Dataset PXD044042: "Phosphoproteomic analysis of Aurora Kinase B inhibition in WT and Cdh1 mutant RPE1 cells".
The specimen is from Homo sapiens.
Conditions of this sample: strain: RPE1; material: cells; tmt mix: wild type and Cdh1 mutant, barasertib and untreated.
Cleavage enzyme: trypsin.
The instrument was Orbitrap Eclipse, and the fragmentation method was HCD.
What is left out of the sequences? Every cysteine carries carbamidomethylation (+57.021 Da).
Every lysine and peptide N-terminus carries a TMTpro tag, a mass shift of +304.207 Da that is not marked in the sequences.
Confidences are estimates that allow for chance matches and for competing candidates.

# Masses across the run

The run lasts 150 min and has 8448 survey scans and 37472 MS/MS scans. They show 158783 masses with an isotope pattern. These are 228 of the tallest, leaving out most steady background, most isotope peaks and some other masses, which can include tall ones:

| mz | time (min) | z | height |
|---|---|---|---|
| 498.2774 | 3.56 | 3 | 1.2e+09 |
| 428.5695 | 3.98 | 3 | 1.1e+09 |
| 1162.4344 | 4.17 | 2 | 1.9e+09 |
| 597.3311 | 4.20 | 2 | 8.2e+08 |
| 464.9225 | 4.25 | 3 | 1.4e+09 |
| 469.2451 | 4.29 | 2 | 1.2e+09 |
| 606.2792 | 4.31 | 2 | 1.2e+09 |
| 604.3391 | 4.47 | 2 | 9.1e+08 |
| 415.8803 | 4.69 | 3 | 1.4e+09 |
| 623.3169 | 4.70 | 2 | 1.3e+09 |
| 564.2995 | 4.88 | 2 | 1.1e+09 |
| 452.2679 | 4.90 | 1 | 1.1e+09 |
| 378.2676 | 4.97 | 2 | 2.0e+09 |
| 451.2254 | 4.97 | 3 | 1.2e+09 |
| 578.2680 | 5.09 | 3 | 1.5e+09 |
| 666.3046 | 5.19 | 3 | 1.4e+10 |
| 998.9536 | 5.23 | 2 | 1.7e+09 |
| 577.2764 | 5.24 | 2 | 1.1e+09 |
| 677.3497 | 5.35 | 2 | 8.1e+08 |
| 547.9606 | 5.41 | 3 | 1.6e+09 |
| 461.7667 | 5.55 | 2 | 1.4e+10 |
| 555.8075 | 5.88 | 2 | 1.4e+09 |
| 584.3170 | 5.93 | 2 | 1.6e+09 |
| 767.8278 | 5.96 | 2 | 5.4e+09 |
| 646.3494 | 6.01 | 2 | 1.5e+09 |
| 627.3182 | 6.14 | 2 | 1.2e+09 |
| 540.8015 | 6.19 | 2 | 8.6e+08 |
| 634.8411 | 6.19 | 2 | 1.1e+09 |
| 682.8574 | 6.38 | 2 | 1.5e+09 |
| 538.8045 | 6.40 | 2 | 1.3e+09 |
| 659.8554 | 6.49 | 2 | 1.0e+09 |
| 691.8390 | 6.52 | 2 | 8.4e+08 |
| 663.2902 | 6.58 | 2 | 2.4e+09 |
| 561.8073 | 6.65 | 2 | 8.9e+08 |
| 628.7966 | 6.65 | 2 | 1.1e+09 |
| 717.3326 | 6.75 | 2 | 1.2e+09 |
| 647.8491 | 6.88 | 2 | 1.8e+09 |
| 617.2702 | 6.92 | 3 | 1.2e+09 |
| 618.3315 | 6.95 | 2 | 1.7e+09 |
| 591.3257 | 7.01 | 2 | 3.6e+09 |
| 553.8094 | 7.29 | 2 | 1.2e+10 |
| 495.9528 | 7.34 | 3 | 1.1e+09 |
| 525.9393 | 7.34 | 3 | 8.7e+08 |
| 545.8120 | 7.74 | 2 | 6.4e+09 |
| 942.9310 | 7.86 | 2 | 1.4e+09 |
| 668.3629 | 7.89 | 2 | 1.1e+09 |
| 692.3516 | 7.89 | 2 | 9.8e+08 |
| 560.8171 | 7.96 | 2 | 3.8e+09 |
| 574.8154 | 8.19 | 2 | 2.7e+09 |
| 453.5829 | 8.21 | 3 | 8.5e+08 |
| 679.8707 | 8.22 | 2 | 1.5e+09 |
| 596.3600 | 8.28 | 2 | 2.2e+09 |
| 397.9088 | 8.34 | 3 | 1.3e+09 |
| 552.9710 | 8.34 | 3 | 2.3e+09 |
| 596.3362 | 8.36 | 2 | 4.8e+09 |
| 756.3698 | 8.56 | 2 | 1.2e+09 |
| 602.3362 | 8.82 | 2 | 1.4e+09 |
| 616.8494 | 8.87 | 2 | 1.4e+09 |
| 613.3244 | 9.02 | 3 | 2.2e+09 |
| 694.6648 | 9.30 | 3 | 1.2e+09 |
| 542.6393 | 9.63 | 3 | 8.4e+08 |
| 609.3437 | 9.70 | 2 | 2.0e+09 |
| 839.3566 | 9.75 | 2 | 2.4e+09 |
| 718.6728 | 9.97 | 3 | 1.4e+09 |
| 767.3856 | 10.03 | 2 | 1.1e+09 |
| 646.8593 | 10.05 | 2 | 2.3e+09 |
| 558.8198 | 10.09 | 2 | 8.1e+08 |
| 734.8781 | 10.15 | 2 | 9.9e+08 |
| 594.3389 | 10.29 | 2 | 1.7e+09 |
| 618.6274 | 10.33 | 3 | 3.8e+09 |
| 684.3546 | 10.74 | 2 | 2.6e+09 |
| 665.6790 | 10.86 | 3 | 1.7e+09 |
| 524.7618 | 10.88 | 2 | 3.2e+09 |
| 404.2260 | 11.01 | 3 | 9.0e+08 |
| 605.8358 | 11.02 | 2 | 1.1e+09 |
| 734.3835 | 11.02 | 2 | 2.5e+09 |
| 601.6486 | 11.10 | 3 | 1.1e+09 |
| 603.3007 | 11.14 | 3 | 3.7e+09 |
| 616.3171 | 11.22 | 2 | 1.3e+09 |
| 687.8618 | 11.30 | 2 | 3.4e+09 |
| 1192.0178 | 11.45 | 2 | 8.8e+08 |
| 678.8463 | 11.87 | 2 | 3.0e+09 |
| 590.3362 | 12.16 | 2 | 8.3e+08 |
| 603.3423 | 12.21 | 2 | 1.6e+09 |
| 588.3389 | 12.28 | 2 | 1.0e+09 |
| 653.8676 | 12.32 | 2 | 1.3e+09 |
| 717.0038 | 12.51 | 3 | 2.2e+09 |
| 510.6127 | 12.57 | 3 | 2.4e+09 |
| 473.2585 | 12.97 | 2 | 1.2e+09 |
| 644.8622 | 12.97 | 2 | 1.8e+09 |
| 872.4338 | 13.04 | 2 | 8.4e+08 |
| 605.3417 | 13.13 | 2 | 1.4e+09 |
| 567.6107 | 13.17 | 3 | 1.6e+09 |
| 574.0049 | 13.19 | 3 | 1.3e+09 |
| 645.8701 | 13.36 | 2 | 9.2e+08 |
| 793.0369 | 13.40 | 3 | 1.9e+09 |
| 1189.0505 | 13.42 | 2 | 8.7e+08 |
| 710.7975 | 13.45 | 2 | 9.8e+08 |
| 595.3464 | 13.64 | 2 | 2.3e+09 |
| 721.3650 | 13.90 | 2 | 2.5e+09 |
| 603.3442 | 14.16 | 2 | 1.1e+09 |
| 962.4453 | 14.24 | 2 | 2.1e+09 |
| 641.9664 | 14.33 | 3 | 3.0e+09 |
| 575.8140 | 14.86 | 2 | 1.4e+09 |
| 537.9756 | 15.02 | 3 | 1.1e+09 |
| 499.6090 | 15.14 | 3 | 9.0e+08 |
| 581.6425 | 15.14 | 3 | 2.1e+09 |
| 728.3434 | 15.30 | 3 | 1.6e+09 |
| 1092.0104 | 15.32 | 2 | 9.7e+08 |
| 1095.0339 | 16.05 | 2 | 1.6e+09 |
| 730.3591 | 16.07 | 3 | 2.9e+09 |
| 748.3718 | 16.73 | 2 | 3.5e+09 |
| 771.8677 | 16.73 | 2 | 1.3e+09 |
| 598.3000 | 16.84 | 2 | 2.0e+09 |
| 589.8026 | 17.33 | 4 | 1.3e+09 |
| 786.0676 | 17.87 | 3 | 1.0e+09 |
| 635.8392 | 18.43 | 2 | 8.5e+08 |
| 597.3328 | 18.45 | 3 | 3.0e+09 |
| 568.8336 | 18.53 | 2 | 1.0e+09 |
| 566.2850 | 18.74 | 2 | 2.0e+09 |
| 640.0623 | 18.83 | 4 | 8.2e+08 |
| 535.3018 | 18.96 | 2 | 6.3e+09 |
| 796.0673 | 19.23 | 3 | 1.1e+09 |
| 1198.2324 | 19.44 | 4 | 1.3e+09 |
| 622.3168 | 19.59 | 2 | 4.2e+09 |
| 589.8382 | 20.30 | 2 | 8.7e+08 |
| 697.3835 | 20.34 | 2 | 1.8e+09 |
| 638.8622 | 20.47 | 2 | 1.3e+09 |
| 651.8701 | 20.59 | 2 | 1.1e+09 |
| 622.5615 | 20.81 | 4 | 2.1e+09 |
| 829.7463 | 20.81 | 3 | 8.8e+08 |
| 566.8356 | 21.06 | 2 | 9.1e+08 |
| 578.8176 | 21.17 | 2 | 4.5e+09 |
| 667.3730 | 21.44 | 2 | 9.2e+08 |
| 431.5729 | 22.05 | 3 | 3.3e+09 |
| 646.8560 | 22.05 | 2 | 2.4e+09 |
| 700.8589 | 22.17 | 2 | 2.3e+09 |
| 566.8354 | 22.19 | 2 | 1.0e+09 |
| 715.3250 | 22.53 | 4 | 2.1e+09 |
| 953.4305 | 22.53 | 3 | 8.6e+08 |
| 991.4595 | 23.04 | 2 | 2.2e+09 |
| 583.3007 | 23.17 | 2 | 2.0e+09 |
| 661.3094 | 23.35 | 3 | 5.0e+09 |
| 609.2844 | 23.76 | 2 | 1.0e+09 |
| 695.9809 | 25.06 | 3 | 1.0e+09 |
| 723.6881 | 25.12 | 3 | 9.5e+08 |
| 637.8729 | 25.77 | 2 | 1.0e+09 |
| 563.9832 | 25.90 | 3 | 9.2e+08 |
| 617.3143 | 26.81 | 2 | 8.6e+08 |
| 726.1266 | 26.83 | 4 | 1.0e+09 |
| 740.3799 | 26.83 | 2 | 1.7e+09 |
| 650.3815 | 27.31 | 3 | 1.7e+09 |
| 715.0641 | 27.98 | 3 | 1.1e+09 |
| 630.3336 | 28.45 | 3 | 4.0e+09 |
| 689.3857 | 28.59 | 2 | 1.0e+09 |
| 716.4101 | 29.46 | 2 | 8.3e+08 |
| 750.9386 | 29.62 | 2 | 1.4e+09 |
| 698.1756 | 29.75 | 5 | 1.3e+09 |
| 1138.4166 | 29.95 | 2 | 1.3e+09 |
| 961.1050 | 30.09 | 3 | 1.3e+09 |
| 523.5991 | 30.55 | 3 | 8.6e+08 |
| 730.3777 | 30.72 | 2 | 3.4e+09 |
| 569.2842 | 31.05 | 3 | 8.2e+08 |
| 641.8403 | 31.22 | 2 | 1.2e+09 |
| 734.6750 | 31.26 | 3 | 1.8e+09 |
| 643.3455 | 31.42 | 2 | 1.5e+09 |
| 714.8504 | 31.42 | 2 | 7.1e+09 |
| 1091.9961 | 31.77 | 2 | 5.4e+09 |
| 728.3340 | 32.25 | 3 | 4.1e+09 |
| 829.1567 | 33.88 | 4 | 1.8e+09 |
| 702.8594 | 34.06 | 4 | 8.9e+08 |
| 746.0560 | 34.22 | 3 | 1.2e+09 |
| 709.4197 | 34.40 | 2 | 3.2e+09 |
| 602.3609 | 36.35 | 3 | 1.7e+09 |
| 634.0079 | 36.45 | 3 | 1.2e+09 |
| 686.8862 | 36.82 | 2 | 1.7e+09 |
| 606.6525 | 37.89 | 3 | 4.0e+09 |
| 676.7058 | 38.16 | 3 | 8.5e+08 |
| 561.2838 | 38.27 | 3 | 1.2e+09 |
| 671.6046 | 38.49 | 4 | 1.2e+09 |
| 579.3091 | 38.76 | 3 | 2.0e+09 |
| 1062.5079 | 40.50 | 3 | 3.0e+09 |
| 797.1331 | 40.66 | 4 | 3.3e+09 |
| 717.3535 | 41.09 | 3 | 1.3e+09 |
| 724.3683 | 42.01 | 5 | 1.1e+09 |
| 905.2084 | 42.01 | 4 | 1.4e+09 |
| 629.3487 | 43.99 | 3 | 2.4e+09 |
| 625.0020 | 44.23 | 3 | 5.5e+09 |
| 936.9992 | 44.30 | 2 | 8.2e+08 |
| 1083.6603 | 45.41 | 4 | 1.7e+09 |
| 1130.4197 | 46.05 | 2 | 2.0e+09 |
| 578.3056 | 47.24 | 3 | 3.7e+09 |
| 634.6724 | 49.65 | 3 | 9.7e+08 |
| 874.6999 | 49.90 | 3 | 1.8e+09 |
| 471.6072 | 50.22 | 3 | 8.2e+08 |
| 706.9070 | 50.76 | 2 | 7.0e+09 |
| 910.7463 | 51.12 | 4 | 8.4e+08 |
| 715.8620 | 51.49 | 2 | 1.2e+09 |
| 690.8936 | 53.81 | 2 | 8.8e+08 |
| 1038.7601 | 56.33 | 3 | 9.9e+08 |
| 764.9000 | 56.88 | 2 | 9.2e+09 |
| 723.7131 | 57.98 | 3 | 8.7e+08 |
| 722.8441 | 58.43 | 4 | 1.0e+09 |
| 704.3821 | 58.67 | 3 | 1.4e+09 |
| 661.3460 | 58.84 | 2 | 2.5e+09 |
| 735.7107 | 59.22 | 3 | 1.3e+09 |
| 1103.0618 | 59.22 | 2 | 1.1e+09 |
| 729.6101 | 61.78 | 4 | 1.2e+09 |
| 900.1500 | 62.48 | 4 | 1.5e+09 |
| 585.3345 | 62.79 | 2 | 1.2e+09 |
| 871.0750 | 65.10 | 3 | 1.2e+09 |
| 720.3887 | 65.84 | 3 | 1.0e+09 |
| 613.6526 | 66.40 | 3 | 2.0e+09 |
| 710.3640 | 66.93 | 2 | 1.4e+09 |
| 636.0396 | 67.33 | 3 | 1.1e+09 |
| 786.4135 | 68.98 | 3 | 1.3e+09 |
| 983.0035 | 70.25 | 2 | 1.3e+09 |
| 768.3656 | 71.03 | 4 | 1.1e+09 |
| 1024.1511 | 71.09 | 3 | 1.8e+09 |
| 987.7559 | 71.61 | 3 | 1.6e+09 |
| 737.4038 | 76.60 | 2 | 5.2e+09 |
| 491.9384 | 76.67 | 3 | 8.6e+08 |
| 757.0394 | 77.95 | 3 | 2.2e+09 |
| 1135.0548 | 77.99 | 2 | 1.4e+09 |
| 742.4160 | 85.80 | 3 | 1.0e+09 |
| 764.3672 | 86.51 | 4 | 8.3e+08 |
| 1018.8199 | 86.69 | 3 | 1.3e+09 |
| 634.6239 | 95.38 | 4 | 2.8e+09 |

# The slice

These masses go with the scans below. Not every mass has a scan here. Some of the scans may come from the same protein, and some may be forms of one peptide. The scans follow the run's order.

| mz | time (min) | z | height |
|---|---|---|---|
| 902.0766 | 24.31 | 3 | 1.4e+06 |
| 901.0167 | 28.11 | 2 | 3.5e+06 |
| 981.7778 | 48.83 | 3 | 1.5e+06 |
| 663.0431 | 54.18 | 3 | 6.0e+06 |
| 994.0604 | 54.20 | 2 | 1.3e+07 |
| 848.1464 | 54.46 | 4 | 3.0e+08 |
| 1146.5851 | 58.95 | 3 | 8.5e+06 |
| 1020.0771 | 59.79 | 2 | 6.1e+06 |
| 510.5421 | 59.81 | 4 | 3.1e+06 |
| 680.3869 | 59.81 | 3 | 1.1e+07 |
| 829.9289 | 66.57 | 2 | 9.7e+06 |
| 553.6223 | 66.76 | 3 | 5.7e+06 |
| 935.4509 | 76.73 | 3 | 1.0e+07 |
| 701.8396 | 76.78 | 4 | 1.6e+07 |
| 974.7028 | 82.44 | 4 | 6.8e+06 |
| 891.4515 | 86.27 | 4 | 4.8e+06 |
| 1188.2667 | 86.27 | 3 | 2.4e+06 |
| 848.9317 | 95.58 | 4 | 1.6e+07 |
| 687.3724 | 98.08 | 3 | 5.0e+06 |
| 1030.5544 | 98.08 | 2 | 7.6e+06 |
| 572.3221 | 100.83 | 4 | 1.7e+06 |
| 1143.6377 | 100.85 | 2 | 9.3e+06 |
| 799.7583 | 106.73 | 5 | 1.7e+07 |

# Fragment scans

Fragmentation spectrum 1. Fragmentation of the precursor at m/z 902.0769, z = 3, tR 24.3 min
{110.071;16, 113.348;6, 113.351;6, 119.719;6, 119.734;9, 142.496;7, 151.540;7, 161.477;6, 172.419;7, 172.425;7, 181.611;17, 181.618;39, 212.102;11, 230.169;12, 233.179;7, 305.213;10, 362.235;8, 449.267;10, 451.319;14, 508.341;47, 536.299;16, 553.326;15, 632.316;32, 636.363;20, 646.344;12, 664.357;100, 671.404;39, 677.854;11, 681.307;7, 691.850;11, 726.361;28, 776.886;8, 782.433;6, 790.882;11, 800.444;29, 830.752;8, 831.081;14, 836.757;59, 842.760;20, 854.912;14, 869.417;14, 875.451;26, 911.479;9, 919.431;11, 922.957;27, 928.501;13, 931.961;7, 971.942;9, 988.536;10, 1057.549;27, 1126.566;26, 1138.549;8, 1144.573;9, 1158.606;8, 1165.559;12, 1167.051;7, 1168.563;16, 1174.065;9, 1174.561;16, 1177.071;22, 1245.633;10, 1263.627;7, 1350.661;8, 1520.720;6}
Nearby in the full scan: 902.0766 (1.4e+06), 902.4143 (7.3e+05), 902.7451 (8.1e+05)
Fragment annotation: y1 +K (451.319), y2 +G (508.341), y3 +Y (671.404), y4 +E (800.444), y5 +Q (928.501), y6 +E (1057.549), y8(2+) +HS(ph) (681.307), b1 +G (362.235), b2 +S (449.267), b3 +S (536.299), b4 +Q (664.357), b6 +PN (875.451), b7 +L (988.536), y4-H2O (782.433), y5-NH3 (911.479), y7-H3PO4 (1126.566), y8-H3PO4 (1263.627), y8-H3PO4(2+) (632.316), y9-H3PO4 (1350.661), y10-H3PO4(2+) (726.361), y14-H3PO4(2+) (971.942), b4-H2O (646.344), b9-H3PO4 (1158.606), b10-H3PO4 (1245.633), b11-H3PO4(2+) (691.850), a4 (636.363), p-H3PO4(3+) (869.417), internal PN (212.102), Imm-H (110.071), cleaved tag (305.213)
Possible peptides:
- GSSQPNLS(ph)TSHS(ph)EQEYGK | 0.90
- GSSQPNLST(ph)SHS(ph)EQEYGK | 0.05

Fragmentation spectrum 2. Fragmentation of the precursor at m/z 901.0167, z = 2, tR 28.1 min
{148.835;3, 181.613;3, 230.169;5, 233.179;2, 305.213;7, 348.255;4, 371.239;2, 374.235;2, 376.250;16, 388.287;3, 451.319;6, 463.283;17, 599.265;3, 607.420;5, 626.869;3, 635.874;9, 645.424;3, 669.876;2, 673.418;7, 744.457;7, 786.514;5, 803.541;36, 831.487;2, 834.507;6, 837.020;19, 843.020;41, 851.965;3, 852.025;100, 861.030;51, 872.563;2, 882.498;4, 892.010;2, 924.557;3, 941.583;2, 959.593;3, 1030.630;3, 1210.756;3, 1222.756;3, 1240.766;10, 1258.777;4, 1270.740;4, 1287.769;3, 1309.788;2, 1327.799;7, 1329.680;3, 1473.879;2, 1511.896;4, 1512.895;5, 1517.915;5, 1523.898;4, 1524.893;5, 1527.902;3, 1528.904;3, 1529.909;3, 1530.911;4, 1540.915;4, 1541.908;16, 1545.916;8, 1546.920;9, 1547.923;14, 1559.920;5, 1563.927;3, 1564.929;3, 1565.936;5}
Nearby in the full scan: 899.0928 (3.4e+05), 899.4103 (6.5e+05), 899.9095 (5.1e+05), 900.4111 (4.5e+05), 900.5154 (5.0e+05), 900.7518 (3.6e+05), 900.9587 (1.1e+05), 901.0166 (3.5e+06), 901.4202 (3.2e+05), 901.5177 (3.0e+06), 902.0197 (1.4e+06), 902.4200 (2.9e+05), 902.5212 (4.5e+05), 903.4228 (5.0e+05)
Fragment annotation: y1 +K (451.319), y2 +R (607.420), y4 +PV (803.541), y9(2+) (669.876), b1 +A (376.250), b2 +S (463.283), b4 +PL (673.418), b5 +A (744.457), b6 +S (831.487), y4-NH3 (786.514), y5-H3PO4 (872.563), y6-H3PO4 (959.593), y7-H3PO4 (1030.630), y9-H3PO4 (1240.766), y10-H3PO4 (1327.799), b10-H3PO4(2+) (626.869), a1 (348.255), a4 (645.424), p-H3PO4(2+) (852.025), p-H2O(2+) (892.010), cleaved tag (305.213)
Possible peptides:
- ASPLASS(ph)PVRK | 0.99

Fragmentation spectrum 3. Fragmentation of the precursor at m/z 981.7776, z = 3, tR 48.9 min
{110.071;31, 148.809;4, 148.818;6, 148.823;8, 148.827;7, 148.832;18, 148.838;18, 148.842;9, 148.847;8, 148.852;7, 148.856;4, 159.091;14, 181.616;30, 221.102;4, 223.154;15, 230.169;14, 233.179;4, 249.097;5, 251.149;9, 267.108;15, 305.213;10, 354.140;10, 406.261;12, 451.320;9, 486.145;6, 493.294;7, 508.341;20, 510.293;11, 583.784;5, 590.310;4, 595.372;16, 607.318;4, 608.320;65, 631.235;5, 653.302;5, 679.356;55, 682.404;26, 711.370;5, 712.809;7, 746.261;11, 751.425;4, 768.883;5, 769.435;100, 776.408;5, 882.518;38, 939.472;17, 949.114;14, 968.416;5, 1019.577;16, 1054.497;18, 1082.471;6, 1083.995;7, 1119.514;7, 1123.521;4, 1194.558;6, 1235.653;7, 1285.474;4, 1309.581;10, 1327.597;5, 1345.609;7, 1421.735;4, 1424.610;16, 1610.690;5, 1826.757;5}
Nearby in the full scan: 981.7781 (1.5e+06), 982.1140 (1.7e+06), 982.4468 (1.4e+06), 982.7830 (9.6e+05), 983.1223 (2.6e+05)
Fragment annotation: y1 +K (451.320), y2 +G (508.341), y3 +S (595.372), y4 +S (682.404), y5 +S (769.435), y6 +I (882.518), y7 +H (1019.577), y7(2+) (510.293), y9 +SE (1235.653), y10 +W (1421.735), y10(2+) (711.370), y11(2+) +D (768.883), b1 +T (406.261), b2 +S (493.294), b3 +D (608.320), b4 +A (679.356), b5 +P (776.408), b6 +Y (939.472), b7 +D (1054.497), y5-H2O (751.425), y17-H3PO4(2+) (1083.995), y18-H3PO4(2+) (1119.514), b3-H2O (590.310), b8-H3PO4 (1123.521), b9-H3PO4 (1194.558), b10-H3PO4 (1309.581), b11-H3PO4 (1424.610), b12-H3PO4 (1610.690), b14-H3PO4 (1826.757), b17-H3PO4(2+) (1082.471), p-H3PO4(3+) (949.114), internal HI-CO (223.154), internal EH-H2O (249.097), internal HI (251.149), internal EH (267.108), internal SEH (354.140), Imm-H (110.071), Imm-W (159.091), cleaved tag (305.213)
Possible peptides:
- TSDAPYDS(ph)ADDWSEHISSSGK | 0.99

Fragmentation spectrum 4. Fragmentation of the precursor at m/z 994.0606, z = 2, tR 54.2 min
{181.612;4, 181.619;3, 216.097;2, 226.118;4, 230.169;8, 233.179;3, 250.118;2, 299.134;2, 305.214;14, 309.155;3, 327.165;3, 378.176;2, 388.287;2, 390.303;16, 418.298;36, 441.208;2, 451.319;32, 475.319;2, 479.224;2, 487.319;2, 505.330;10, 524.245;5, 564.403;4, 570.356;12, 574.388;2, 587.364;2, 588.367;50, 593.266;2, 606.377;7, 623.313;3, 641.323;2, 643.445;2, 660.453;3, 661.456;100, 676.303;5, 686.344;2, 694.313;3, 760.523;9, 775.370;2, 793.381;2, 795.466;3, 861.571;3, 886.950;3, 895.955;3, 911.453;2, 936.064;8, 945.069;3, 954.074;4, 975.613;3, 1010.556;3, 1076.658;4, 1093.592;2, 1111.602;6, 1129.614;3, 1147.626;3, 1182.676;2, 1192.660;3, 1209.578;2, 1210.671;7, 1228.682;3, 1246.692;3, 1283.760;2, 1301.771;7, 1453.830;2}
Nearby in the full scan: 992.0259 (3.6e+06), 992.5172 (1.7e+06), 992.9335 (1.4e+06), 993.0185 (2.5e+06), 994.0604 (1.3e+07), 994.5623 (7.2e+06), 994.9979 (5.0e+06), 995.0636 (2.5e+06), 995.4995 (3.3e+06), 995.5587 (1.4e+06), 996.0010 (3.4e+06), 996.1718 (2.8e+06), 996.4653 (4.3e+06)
Fragment annotation: y1 +K (451.319), y2 +I (564.403), y3 +P (661.456), y4 +V (760.523), y5 +T (861.571), y6 +N (975.613), y7 +T (1076.658), y9 +PQ (1301.771), b1 +I (418.298), b2 +S (505.330), b3 +T(ph) (686.344), b5 +PQ (911.453), y3-H2O (643.445), y9-H2O (1283.760), b2-H2O (487.319), b3-H3PO4 (588.367), b8-H3PO4 (1129.614), b8-H2O (1209.578), b9-H3PO4 (1228.682), a1 (390.303), p-H3PO4(2+) (945.069), internal TN (216.097), internal PQ (226.118), internal PQT-H2O (309.155), internal PQT (327.165), internal PQTN (441.208), internal PQTNTV (641.323), cleaved tag (305.214)
Possible peptides:
- IST(ph)PQTNTVPIK | 0.99

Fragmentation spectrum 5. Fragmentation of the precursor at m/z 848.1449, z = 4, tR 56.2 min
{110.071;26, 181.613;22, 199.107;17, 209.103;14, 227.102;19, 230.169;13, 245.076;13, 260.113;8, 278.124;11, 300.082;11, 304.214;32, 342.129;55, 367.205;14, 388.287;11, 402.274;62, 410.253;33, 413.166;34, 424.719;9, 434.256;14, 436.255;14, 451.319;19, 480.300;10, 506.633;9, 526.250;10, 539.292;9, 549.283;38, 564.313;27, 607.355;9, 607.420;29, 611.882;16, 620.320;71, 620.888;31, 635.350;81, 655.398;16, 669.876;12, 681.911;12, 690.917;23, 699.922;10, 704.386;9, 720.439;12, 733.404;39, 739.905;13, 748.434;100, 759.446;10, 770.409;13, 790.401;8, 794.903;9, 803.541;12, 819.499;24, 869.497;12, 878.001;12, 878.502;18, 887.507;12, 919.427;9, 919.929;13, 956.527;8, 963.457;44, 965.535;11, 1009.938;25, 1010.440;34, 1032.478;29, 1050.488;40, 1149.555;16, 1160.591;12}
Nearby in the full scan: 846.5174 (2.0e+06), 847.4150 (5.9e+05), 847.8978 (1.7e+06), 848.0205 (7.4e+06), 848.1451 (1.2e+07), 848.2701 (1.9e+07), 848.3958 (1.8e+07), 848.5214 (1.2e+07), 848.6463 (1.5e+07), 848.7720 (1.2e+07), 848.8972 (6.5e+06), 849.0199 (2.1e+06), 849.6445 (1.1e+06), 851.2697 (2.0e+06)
Fragment annotation: y1 +K (451.319), y2 +R (607.420), y2(2+) (304.214), y4 +PV (803.541), y4(2+) (402.274), y9(2+) (669.876), b1 +E (434.256), b2 +D (549.283), b3 +A (620.320), b4 +L (733.404), b6 +DD (963.457), b7 +S (1050.488), b8 +V (1149.555), y6-H3PO4(2+) (480.300), y9-H3PO4(2+) (620.888), y10-H3PO4(2+) (704.386), y11-H3PO4(2+) (739.905), b7-H2O (1032.478), Imm-H (110.071)
Possible peptides:
- EDALDDSVSSSS(ph)VHAS(ph)PLASS(ph)PVRK | 0.25
- EDALDDSVSSS(ph)SVHAS(ph)PLASS(ph)PVRK | 0.20
- EDALDDSVSS(ph)SSVHAS(ph)PLASS(ph)PVRK | 0.20
- EDALDDSVS(ph)SSSVHAS(ph)PLASS(ph)PVRK | 0.15
- none of these | 0.20

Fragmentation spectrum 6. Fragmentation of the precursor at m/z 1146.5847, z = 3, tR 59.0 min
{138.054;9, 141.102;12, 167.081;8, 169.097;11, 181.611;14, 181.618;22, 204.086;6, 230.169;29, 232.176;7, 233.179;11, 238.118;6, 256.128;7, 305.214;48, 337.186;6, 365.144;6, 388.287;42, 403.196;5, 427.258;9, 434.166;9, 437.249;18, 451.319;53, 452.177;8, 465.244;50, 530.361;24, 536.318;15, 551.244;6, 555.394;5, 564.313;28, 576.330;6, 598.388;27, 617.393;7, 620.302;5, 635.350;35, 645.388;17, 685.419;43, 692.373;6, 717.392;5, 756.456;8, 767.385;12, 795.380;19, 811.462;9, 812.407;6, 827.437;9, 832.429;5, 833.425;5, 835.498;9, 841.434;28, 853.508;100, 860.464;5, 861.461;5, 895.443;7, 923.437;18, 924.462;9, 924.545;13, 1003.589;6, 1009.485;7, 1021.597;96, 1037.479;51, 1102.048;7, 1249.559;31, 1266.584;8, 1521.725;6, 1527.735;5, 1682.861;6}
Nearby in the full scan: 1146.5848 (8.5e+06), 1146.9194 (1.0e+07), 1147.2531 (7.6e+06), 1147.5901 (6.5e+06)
Fragment annotation: y1 +K (451.319), y2 +F (598.388), y3 +S (685.419), y4 +A (756.456), y5 +P (853.508), y5(2+) (427.258), y6 +A (924.545), y7 +P (1021.597), b1 +C (465.244), b2 +V (564.313), b3 +A (635.350), b4 +C (795.380), b5 +Q (923.437), b6 +N (1037.479), b8 +PD (1249.559), b9(2+) +K (841.434), y5-H2O (835.498), y7-H2O (1003.589), b9-H2O(2+) (832.429), a1 (437.249), a2 (536.318), a4 (767.385), a5 (895.443), a6 (1009.485), internal PA-CO (141.102), internal PA (169.097), internal PAS-H2O (238.118), internal PAS (256.128), internal PAPA (337.186), internal PASF (403.196), internal KP (530.361), internal PDK (645.388), cleaved tag (305.214)
Possible peptides:
- CVACQNPDKPS(ph)PSTSVPAPASFK | 0.75
- CVACQNPDKPSPSTS(ph)VPAPASFK | 0.10
- CVACQNPDKPSPS(ph)TSVPAPASFK | 0.05

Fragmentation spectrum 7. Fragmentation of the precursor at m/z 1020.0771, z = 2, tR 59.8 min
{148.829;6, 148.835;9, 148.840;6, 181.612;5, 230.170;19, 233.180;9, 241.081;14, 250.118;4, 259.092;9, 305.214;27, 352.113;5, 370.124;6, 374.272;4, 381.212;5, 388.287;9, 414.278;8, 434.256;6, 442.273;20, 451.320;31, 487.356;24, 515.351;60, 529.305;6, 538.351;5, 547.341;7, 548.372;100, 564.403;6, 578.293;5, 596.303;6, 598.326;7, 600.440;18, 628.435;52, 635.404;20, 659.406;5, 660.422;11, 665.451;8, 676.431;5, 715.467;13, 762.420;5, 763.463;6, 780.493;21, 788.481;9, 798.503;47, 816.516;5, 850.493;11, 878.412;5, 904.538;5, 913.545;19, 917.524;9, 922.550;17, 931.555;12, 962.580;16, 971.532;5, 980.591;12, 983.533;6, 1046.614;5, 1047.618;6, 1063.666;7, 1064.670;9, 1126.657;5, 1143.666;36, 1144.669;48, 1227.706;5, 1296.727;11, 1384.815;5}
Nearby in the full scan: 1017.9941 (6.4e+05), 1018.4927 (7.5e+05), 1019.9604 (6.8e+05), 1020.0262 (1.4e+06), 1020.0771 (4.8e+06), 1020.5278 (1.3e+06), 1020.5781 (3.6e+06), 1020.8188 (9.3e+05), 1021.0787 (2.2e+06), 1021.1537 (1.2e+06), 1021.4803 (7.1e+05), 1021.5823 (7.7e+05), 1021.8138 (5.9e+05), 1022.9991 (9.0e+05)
Fragment annotation: y1 +K (451.320), y2 +P (548.372), y3 +Q (676.431), y4 +S (763.463), y5 +S (850.493), y7 +PV (1046.614), y8 +P (1143.666), b2 +PL (515.351), b3 +I (628.435), b4 +S (715.467), y3-NH3 (659.406), y6-H2O (931.555), b5-H3PO4 (798.503), a1 (374.272), a2 (487.356), a3 (600.440), internal PPVS (381.212), internal PPVSSQ (596.303), cleaved tag (305.214), y7 M+1 (1047.618), y8 M+1 (1144.669)
Possible peptides:
- PLIST(ph)PPVSSQPK | 0.98

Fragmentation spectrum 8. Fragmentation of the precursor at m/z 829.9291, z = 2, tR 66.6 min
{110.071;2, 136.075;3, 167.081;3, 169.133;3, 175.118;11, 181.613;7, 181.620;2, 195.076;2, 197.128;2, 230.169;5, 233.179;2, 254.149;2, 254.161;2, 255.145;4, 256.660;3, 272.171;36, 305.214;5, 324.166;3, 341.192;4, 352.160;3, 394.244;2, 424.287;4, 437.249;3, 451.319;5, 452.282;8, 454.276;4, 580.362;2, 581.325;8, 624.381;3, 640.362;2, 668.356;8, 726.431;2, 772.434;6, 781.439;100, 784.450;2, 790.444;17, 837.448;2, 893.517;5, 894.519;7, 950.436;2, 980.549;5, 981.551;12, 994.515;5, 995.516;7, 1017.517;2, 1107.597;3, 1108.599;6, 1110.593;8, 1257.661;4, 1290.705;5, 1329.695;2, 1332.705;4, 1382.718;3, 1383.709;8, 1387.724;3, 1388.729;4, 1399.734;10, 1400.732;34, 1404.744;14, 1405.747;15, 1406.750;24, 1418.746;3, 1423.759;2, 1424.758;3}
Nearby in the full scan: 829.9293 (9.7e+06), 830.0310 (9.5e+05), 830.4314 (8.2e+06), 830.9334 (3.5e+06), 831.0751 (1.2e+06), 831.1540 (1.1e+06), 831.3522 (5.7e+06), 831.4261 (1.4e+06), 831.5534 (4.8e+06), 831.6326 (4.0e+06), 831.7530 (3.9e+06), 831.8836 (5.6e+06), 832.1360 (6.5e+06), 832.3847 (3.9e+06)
Fragment annotation: y1 +R (175.118), y2 +P (272.171), b1 +F (452.282), b2 +E (581.325), b3 +S (668.356), b7 (994.515), b8 +I (1107.597), y2-H2O (254.161), y2-NH3 (255.145), y3-H3PO4 (341.192), y4-H3PO4 (454.276), y6-H3PO4 (624.381), y9-H3PO4 (893.517), y10-H3PO4 (980.549), a1 (424.287), a3 (640.362), cleaved tag (305.214)
Possible peptides:
- FESPATGILS(ph)PR | 0.99

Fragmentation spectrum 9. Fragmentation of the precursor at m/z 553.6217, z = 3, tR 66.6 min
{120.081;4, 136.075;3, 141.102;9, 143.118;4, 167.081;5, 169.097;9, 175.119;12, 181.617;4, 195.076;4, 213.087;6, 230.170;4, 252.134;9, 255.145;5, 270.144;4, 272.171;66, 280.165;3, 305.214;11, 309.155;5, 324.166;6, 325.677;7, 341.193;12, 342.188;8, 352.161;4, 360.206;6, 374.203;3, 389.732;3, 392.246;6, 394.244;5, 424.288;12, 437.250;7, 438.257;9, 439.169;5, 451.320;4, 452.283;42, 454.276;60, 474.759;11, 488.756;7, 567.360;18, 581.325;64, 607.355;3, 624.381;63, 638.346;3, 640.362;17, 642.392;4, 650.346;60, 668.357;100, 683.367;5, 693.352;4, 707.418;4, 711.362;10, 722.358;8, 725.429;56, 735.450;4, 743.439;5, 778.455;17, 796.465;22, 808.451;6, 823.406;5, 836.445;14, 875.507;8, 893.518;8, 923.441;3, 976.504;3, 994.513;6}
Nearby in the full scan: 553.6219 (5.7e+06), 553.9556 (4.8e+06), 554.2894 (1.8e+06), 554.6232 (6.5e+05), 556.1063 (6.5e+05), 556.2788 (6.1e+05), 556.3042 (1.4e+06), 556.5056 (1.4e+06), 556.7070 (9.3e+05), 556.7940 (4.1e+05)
Same neutral mass as scan 8, at another charge and at about the same time. The peaks in common include that scan's b1, b2, b3, b7, y1 and y2.
Fragment annotation: y1 +R (175.119), y2 +P (272.171), y3 +S(ph) (439.169), y6 +GIL (722.358), y7 +T (823.406), b1 +F (452.283), b2 +E (581.325), b3 +S (668.357), b5 +PA (836.445), b7 +TG (994.513), y2-NH3 (255.145), y3-H3PO4 (341.193), y4-H3PO4 (454.276), y5-H3PO4 (567.360), y5-H2O(2+) (324.166), y6-H3PO4 (624.381), y7-H3PO4 (725.429), y8-H3PO4 (796.465), y9-H3PO4 (893.518), b3-H2O (650.346), b7-H2O (976.504), a1 (424.288), a3 (640.362), a5 (808.451), internal PA-CO (141.102), internal PA (169.097), internal PAT-H2O (252.134), internal PAT (270.144), Imm-F (120.081), cleaved tag (305.214)
Possible peptides:
- FESPATGILS(ph)PR | 0.99

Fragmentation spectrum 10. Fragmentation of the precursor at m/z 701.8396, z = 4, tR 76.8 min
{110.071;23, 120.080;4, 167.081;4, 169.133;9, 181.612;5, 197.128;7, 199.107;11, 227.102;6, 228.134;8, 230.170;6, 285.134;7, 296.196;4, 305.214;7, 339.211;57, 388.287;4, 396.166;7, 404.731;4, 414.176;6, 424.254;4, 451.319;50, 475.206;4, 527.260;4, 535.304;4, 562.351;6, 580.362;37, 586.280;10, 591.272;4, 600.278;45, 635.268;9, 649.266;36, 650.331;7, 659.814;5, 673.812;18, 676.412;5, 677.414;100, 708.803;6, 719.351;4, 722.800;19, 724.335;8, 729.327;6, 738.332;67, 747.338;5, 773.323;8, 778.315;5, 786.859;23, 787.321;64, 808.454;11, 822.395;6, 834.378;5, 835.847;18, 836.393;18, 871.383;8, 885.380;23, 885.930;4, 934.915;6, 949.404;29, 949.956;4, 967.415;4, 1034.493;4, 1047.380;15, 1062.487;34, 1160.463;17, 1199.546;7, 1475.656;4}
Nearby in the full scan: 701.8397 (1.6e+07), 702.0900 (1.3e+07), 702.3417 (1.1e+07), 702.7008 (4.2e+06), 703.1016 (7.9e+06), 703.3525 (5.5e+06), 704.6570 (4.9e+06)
Fragment annotation: y1 +K (451.319), y2 +E (580.362), y3 +P (677.414), y3(2+) (339.211), y4 +M (808.454), y4(2+) (404.731), b2 +TE (535.304), b3 +D (650.331), b6 +S(ph)DD (1047.380), b7 +I (1160.463), b8(2+) +H (649.266), b9(2+) +F (722.800), b10(2+) +E (787.321), b11(2+) +P (835.847), b12(2+) +V (885.380), b13(2+) +V (934.915), y2-H2O (562.351), b4-H3PO4 (719.351), b5-H3PO4 (834.378), b6-H3PO4 (949.404), b7-H3PO4 (1062.487), b8-H3PO4 (1199.546), b8-H3PO4(2+) (600.278), b9-H3PO4(2+) (673.812), b10-H3PO4 (1475.656), b10-H3PO4(2+) (738.332), b10-H2O(2+) (778.315), b11-H3PO4(2+) (786.859), b12-H3PO4(2+) (836.393), b13-H3PO4(2+) (885.930), b14-H3PO4(2+) (949.956), internal PV-CO (169.133), internal PV (197.128), internal EP-CO (199.107), internal EP (227.102), internal VQ (228.134), internal HF (285.134), internal PVV (296.196), internal HFE-H2O (396.166), internal HFE (414.176), internal PVVQ (424.254), internal IHFE (527.260), Imm-H (110.071), Imm-F (120.080), cleaved tag (305.214)
Possible peptides:
- TEDS(ph)DDIHFEPVVQMPEK | 0.99

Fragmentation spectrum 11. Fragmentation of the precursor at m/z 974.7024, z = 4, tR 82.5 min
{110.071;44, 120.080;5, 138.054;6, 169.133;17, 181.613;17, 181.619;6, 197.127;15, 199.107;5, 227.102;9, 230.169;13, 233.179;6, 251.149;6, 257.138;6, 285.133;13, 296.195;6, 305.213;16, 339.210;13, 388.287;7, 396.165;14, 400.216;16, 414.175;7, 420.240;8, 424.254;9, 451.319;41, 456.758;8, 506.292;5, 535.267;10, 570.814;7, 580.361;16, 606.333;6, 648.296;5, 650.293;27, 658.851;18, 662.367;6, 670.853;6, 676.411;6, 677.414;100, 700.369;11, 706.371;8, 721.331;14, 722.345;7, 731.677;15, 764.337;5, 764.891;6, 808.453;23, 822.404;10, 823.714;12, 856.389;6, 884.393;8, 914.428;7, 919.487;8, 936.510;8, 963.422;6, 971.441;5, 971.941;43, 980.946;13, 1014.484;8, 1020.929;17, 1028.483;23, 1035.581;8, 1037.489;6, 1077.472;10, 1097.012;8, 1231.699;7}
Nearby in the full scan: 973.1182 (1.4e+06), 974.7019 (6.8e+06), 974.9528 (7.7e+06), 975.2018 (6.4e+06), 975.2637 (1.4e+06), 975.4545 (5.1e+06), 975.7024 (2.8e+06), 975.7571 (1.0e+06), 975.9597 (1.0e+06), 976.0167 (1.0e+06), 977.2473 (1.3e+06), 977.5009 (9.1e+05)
Relative to scan 10, this peptide measures about 1091.45 Da heavier. Shared peaks include that scan's y1, y2, y3, y3(2+) and y4.
Fragment annotation: y1 +K (451.319), y2 +E (580.361), y3 +P (677.414), y3(2+) (339.210), y4 +M (808.453), y5 +Q (936.510), y6 +V (1035.581), y8 +PV (1231.699), b1 +D (420.240), b2 +D (535.267), b3 +D (650.293), b4 +A (721.331), b5 +Y (884.393), b6(2+) +K (658.851), y5-NH3 (919.487), b7-H3PO4(2+) (700.369), b8-H3PO4(2+) (764.891), b9-H3PO4(2+) (822.404), b11-H3PO4(2+) (963.422), b12-H3PO4(2+) (1020.929), b13-H3PO4(2+) (1077.472), internal PV-CO (169.133), internal PV (197.127), internal EP-CO (199.107), internal EP (227.102), internal IH (251.149), internal HF-CO (257.138), internal HF (285.133), internal PVV (296.195), internal HFE-H2O (396.165), internal HFE (414.175), internal PVVQ (424.254), Imm-H (110.071), Imm-F (120.080), cleaved tag (305.213)
Possible peptides:
- DDDAYKT(ph)EDS(ph)DDIHFEPVVQMPEK | 0.99

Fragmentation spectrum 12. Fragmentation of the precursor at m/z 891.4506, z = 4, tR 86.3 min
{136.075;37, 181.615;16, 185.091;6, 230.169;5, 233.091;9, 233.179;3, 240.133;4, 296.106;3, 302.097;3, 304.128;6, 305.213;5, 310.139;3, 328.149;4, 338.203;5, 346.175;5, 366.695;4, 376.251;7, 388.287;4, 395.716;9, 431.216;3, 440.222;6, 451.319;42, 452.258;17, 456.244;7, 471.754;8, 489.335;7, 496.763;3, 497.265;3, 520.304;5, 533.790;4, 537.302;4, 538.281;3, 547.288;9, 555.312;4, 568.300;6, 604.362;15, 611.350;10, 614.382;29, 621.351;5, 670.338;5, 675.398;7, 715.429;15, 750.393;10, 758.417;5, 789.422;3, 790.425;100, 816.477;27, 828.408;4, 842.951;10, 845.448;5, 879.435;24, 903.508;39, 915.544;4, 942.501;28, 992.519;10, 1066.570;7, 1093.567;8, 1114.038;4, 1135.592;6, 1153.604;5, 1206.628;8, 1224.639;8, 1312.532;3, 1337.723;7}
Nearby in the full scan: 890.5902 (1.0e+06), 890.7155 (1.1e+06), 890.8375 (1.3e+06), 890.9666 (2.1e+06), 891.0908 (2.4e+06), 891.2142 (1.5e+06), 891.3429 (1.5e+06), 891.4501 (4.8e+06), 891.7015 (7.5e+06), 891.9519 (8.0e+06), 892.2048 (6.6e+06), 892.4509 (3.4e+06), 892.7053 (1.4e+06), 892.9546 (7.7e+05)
Fragment annotation: y1 +K (451.319), y2 +C (611.350), y3 +F (758.417), y4 +S (845.448), y5 +P (942.501), y5(2+) (471.754), b2 +SQ (520.304), b3 +T (621.351), b4 +E (750.393), b5 +E (879.435), b6 +I (992.519), b7 +T (1093.567), Imm-Y (136.075), cleaved tag (305.213)
Possible peptides:
- SQTEEITSTTDSVYTGGTEVMVPSFCK | 0.90

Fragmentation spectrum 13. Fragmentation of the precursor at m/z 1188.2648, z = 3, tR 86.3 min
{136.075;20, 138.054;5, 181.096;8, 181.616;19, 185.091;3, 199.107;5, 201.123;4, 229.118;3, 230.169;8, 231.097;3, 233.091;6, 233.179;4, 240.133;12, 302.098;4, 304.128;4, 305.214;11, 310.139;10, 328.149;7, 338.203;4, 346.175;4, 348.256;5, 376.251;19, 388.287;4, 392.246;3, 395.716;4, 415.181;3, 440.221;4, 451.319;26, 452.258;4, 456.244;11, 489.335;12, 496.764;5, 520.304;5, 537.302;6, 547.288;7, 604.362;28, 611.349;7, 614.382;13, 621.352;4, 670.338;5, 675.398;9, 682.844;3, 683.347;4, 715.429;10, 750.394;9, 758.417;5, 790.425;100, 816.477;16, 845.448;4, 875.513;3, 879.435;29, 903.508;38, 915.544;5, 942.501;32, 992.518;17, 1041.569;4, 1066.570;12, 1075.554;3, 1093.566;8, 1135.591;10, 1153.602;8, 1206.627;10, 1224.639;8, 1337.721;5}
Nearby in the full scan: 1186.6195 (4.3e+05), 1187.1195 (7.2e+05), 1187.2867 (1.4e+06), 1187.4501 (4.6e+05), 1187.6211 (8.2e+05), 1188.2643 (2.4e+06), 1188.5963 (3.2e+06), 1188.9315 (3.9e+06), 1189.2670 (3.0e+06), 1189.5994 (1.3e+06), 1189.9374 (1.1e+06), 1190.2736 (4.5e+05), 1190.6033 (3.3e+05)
Same neutral mass as scan 12, in a different charge state and at about the same time. Recurring here: that scan's b5, b6, b7, y1, y2, y3, y4 and y5.
Fragment annotation: y1 +K (451.319), y2 +C (611.349), y3 +F (758.417), y4 +S (845.448), y5 +P (942.501), y6 +V (1041.569), b1 +S (392.246), b2 +Q (520.304), b3 +T (621.352), b4 +E (750.394), b5 +E (879.435), b6 +I (992.518), b7 +T (1093.566), b7-H2O (1075.554), Imm-Y (136.075), cleaved tag (305.214)
Possible peptides:
- SQTEEITSTTDSVYTGGTEVMVPSFCK | 0.90

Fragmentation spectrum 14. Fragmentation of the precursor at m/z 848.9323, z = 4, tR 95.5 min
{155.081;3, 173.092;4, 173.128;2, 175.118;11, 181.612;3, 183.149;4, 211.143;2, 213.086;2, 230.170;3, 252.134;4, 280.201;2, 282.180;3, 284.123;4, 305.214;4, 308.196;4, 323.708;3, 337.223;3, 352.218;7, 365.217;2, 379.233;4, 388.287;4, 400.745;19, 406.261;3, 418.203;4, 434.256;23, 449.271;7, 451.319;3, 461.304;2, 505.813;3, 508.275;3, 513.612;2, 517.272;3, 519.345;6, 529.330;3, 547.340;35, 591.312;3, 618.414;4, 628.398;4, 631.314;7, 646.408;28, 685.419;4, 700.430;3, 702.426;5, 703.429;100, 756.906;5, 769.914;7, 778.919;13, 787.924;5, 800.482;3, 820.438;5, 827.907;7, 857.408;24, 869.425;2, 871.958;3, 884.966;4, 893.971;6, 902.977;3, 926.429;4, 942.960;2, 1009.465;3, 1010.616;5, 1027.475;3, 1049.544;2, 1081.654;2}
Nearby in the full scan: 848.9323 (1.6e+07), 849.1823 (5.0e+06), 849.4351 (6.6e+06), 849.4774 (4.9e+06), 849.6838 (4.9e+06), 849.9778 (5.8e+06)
Fragment annotation: y1 +R (175.118), y3 +QD (418.203), y4 +V (517.272), y5 +N (631.314), y7 +PE (857.408), y11(2+) (827.907), b1 +E (434.256), b2 +L (547.340), b3 +V (646.408), b4 +G (703.429), b5 +P (800.482), b7 +PL (1010.616), b8 +A (1081.654), y8-H3PO4 (926.429), y9-H3PO4 (1027.475), y11-H3PO4(2+) (778.919), y12-H3PO4(2+) (869.425), y13-H3PO4(2+) (942.960), b2-H2O (529.330), b3-H2O (628.398), b4-H2O (685.419), a1 (406.261), a2 (519.345), a3 (618.414), internal GP (155.081), internal PL-CO (183.149), internal PL (211.143), internal GPP (252.134), internal PLA (282.180), internal PPL (308.196), internal GPPL (365.217), internal PPLA (379.233), internal PPLAE (508.275), cleaved tag (305.214)
Possible peptides:
- ELVGPPLAETVFT(ph)PKTS(ph)PENVQDR | 0.95

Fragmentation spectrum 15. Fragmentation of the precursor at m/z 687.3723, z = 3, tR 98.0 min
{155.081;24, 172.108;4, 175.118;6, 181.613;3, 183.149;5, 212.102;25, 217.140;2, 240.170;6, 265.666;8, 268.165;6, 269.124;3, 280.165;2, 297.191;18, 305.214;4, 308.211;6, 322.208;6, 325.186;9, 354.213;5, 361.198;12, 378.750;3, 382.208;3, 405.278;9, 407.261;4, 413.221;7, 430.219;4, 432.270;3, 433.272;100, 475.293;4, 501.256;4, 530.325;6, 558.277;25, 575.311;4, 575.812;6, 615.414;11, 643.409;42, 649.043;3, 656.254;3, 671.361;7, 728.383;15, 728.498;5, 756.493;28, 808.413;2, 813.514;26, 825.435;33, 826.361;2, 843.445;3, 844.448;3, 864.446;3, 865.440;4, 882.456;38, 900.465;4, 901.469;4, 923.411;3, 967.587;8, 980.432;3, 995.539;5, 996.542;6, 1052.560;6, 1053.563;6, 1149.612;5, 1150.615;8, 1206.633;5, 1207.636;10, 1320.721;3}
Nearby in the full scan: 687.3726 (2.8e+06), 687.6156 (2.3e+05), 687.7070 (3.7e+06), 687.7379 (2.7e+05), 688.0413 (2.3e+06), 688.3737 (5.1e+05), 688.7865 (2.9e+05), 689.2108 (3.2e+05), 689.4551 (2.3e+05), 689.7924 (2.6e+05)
Fragment annotation: y1 +R (175.118), y2 +W (361.198), y5 +GAS(ph) (656.254), y7 +GL (826.361), y8 +P (923.411), y9 +G (980.432), b1 +Q (433.272), b2 +P (530.325), b3 +L (643.409), b4 +L (756.493), b5 +G (813.514), b7 +PG (967.587), y3-H3PO4 (430.219), y4-H3PO4 (501.256), y5-H3PO4 (558.277), y6-H3PO4 (671.361), y7-H3PO4 (728.383), y8-H3PO4 (825.435), y8-H3PO4(2+) (413.221), y9-H3PO4 (882.456), y10-H3PO4 (995.539), y11-H3PO4 (1052.560), y12-H3PO4 (1149.612), y12-H3PO4(2+) (575.311), y13-H3PO4 (1206.633), a1 (405.278), a3 (615.414), a4 (728.498), internal GP (155.081), internal GPG (212.102), internal LGP (268.165), internal LGPG (325.186), cleaved tag (305.214), y11-H3PO4 M+1 (1053.563)
Possible peptides:
- QPLLGPGLGPGLGAS(ph)WR | 0.99

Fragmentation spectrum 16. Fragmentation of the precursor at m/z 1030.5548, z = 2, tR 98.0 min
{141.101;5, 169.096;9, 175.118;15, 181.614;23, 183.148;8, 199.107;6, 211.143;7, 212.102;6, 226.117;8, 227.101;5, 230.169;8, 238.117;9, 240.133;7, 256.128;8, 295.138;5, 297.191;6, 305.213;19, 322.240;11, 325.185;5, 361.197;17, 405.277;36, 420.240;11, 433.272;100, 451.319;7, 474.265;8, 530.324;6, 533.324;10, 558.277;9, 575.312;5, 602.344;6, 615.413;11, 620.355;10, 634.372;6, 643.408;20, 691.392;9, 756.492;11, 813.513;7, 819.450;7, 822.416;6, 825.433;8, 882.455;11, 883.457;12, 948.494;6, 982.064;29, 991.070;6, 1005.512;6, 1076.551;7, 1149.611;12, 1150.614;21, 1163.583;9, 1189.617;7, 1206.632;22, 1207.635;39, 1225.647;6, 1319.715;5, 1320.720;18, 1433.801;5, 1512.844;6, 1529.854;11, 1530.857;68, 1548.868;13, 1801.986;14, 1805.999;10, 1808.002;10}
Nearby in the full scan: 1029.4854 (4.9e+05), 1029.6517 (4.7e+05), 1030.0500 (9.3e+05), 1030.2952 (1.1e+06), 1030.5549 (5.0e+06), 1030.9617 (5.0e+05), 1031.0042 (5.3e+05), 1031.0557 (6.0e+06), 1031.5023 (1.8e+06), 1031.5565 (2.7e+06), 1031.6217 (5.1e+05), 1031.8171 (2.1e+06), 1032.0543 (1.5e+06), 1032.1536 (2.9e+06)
The same neutral mass as scan 15, at another charge and at about the same time. Recurring here: that scan's b1, b2, b3, b4, b5, y1 and y2.
Fragment annotation: y1 +R (175.118), y2 +W (361.197), b1 +Q (433.272), b2 +P (530.324), b3 +L (643.408), b4 +L (756.492), b5 +G (813.513), y5-H3PO4 (558.277), y8-H3PO4 (825.433), y9-H3PO4 (882.455), y12-H3PO4 (1149.611), y12-H3PO4(2+) (575.312), y13-H3PO4 (1206.632), y14-H3PO4 (1319.715), y16-H3PO4 (1529.854), a1 (405.277), a3 (615.413), internal GPG (212.102), internal LGPG (325.185), cleaved tag (305.213), y9-H3PO4 M+1 (883.457)
Possible peptides:
- QPLLGPGLGPGLGAS(ph)WR | 0.99

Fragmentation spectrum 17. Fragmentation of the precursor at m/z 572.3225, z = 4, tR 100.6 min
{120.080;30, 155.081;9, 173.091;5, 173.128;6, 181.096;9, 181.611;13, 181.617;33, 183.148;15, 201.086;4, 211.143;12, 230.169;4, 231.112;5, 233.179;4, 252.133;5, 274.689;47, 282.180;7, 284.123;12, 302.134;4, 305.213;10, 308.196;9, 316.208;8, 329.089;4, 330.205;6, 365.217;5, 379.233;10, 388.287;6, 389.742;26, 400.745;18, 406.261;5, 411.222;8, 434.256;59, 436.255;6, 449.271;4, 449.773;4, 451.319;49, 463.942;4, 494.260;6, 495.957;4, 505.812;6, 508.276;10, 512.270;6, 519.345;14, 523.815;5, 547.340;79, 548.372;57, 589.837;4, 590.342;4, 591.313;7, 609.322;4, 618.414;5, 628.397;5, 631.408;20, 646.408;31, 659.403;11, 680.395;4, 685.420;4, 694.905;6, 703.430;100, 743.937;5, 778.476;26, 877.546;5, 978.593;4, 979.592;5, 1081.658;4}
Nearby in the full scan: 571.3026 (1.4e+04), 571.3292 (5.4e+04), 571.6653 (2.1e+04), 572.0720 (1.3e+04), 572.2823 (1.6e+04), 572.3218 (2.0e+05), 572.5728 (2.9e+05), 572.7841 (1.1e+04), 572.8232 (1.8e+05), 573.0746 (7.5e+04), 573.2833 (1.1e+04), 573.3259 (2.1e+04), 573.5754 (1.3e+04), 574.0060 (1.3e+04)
Relative to scan 14, the neutral mass is about 1106.44 Da lighter. Shared peaks include that scan's b1, b2, b3, b4 and b8. Shifted by that mass, divided by the ion's charge: scan 14's y11(2+) to 274.689 (y2(2+) here).
Fragment annotation: y1 +K (451.319), y2 +P (548.372), y2(2+) (274.689), b1 +E (434.256), b2 +L (547.340), b3 +V (646.408), b4 +G (703.430), b8 (1081.658), y3-H3PO4 (631.408), y3-H3PO4(2+) (316.208), y4-H3PO4 (778.476), y4-H3PO4(2+) (389.742), y5-H3PO4 (877.546), y6-H3PO4 (978.593), y8-H3PO4(2+) (589.837), y10-H3PO4(2+) (694.905), b3-H2O (628.397), b4-H2O (685.420), a1 (406.261), a2 (519.345), a3 (618.414), internal GP (155.081), internal AE-CO (173.091), internal PL-CO (183.148), internal AE (201.086), internal PL (211.143), internal GPP (252.133), internal PLA (282.180), internal AET-H2O (284.123), internal AET (302.134), internal PPL (308.196), internal FT(ph) (329.089), internal GPPL (365.217), internal PPLA (379.233), internal PLAE (411.222), internal PPLAE (508.276), internal PLAET (512.270), internal PPLAET (609.322), Imm-F (120.080), cleaved tag (305.213), y8-H3PO4(2+) M+1 (590.342), y6-H3PO4 M+1 (979.592)
Possible peptides:
- ELVGPPLAETVFT(ph)PK | 0.99

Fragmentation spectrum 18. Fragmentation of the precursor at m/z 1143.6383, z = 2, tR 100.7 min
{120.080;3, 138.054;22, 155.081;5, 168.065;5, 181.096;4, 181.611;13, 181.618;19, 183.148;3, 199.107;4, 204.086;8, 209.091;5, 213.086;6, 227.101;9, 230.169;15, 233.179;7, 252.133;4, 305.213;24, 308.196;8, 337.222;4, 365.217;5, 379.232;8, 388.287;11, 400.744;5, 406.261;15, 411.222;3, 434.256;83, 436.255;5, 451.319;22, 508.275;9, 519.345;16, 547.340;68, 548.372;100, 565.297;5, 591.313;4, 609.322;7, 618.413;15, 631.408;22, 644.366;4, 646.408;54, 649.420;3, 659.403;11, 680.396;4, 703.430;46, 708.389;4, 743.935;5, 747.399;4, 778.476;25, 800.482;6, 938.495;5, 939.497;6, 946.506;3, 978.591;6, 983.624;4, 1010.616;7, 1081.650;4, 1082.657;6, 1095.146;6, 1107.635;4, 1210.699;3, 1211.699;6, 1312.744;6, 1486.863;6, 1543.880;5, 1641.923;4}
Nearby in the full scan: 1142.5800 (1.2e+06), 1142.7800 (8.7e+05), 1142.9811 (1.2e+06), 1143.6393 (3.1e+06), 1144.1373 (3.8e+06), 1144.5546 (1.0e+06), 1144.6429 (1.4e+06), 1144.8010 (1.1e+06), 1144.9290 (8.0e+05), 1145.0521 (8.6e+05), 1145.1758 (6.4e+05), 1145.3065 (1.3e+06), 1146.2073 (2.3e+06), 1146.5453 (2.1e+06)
Same neutral mass as scan 17, in a different charge state and at about the same time. Shared peaks include scan 17's b1, b2, b3, b4, b8, y1 and y2.
Fragment annotation: y1 +K (451.319), y2 +P (548.372), b1 +E (434.256), b2 +L (547.340), b3 +V (646.408), b4 +G (703.430), b5 +P (800.482), b7 +PL (1010.616), b8 +A (1081.650), b9 +E (1210.699), y3-H3PO4 (631.408), y4-H3PO4 (778.476), y6-H3PO4 (978.591), y7-H3PO4 (1107.635), a1 (406.261), a2 (519.345), a3 (618.413), internal GP (155.081), internal GPP (252.133), internal PPL (308.196), internal GPPL (365.217), internal PPLA (379.232), internal PLAE (411.222), internal PPLAE (508.275), internal PPLAET (609.322), Imm-F (120.080), cleaved tag (305.213)
Possible peptides:
- ELVGPPLAETVFT(ph)PK | 0.95

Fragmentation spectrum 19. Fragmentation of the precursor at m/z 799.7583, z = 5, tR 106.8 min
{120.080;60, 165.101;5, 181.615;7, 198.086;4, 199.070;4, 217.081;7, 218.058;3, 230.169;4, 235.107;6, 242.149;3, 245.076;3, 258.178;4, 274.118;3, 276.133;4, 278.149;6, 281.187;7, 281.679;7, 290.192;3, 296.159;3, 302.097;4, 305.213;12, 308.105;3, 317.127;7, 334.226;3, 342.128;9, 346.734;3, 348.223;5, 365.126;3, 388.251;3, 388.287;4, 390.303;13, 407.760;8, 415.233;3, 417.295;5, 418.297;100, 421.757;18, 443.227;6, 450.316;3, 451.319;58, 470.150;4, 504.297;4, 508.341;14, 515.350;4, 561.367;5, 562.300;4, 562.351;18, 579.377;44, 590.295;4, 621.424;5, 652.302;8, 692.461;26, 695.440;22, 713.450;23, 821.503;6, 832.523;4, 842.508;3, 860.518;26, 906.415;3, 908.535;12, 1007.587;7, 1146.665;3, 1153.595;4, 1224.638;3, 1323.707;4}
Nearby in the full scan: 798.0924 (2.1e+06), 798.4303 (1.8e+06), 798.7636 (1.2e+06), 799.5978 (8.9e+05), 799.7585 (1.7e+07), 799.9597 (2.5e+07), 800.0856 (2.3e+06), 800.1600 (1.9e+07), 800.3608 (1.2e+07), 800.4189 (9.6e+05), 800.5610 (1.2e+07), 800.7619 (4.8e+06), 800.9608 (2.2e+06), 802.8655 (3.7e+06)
Fragment annotation: y1 +K (451.319), y2 +Q (579.377), y2(2+) (290.192), y3 +L (692.461), y3(2+) (346.734), y4 +E (821.503), y5 +S (908.535), b1 +L (418.297), b2 +P (515.350), b4 +PT (713.450), b5 +F (860.518), b6 +F (1007.587), b8 +CG (1224.638), b9 +V (1323.707), y2-H2O (561.367), y2-NH3 (562.351), y2-NH3(2+) (281.679), b4-H2O (695.440), b5-H2O (842.508), a1 (390.303), a5 (832.523), internal DT-H2O (199.070), internal DT (217.081), internal CG (218.058), internal LQ (242.149), internal DE (245.076), internal FQ (276.133), internal PPT-H2O (278.149), internal PPT (296.159), internal GED (302.097), internal FC (308.105), internal CGV (317.127), internal FCG (365.126), internal PPTF (443.227), internal PPTFF (590.295), Imm-F (120.080), cleaved tag (305.213)
Possible peptides:
- LPPTFFCGVCS(ph)DTDEDNGNGEDFQSELQK | 0.60
- LPPTFFCGVCSDT(ph)DEDNGNGEDFQSELQK | 0.30

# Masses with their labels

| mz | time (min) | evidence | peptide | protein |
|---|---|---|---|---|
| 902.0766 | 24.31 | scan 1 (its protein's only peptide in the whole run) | GSSQPNLS(ph)TSHS(ph)EQEYGK (site uncertain) | EPN2 (rests on one peptide) |
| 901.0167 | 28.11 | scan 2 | ASPLASS(ph)PVRK | RANBP2 (or a close relative) |
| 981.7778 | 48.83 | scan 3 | TSDAPYDS(ph)ADDWSEHISSSGK | WAC |
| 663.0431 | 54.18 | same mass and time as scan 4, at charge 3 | IST(ph)PQTNTVPIK | WAC |
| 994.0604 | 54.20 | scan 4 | IST(ph)PQTNTVPIK | WAC |
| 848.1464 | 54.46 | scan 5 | EDALDDSVSSSS(ph)VHAS(ph)PLASS(ph)PVRK (only a guess) | RANBP2 (or a close relative), if the peptide is right |
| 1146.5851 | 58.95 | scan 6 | CVACQNPDKPS(ph)PSTSVPAPASFK (site uncertain) | RANBP2 |
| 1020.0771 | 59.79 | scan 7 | PLIST(ph)PPVSSQPK | WAC |
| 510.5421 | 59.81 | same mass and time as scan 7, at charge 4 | PLIST(ph)PPVSSQPK | WAC |
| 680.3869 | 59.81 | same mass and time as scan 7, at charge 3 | PLIST(ph)PPVSSQPK | WAC |
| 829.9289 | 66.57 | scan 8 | FESPATGILS(ph)PR | RANBP2 |
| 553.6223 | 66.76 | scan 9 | FESPATGILS(ph)PR | RANBP2 |
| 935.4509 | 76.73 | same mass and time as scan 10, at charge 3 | TEDS(ph)DDIHFEPVVQMPEK | RANBP2 (or a close relative) |
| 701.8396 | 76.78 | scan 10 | TEDS(ph)DDIHFEPVVQMPEK | RANBP2 (or a close relative) |
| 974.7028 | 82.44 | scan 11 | DDDAYKT(ph)EDS(ph)DDIHFEPVVQMPEK | RANBP2 (or a close relative) |
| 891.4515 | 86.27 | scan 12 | SQTEEITSTTDSVYTGGTEVMVPSFCK | RANBP2 |
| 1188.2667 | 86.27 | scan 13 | SQTEEITSTTDSVYTGGTEVMVPSFCK | RANBP2 |
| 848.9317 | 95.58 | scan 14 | ELVGPPLAETVFT(ph)PKTS(ph)PENVQDR | RANBP2 |
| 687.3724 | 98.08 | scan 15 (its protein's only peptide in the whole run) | QPLLGPGLGPGLGAS(ph)WR | SLC49A4 (rests on one peptide) |
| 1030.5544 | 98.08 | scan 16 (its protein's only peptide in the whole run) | QPLLGPGLGPGLGAS(ph)WR | SLC49A4 (rests on one peptide) |
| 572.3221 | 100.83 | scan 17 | ELVGPPLAETVFT(ph)PK | RANBP2 |
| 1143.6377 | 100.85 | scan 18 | ELVGPPLAETVFT(ph)PK | RANBP2 |
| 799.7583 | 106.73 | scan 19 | LPPTFFCGVCS(ph)DTDEDNGNGEDFQSELQK (site uncertain) | RANBP2 |

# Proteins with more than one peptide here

- Scans 2, 6, 8, 9, 10, 11, 12, 13, 14, 17, 18 and 19: 9 peptides of E3 SUMO-protein ligase RanBP2 (RANBP2, P49792). These scans cover residues 946-957, 1384-1407, 1563-1585, 1999-2022, 2245-2255, 2731-2759 and 2766-2792 of its 3224 residues. 3 of the peptides could also come from a close relative. Scan 5 may belong here too.
- Scans 3, 4 and 7: 3 peptides of WW domain-containing adapter protein with coiled-coil (WAC, Q9BTA9). These scans cover residues 124-144 and 455-479 of its 647 residues.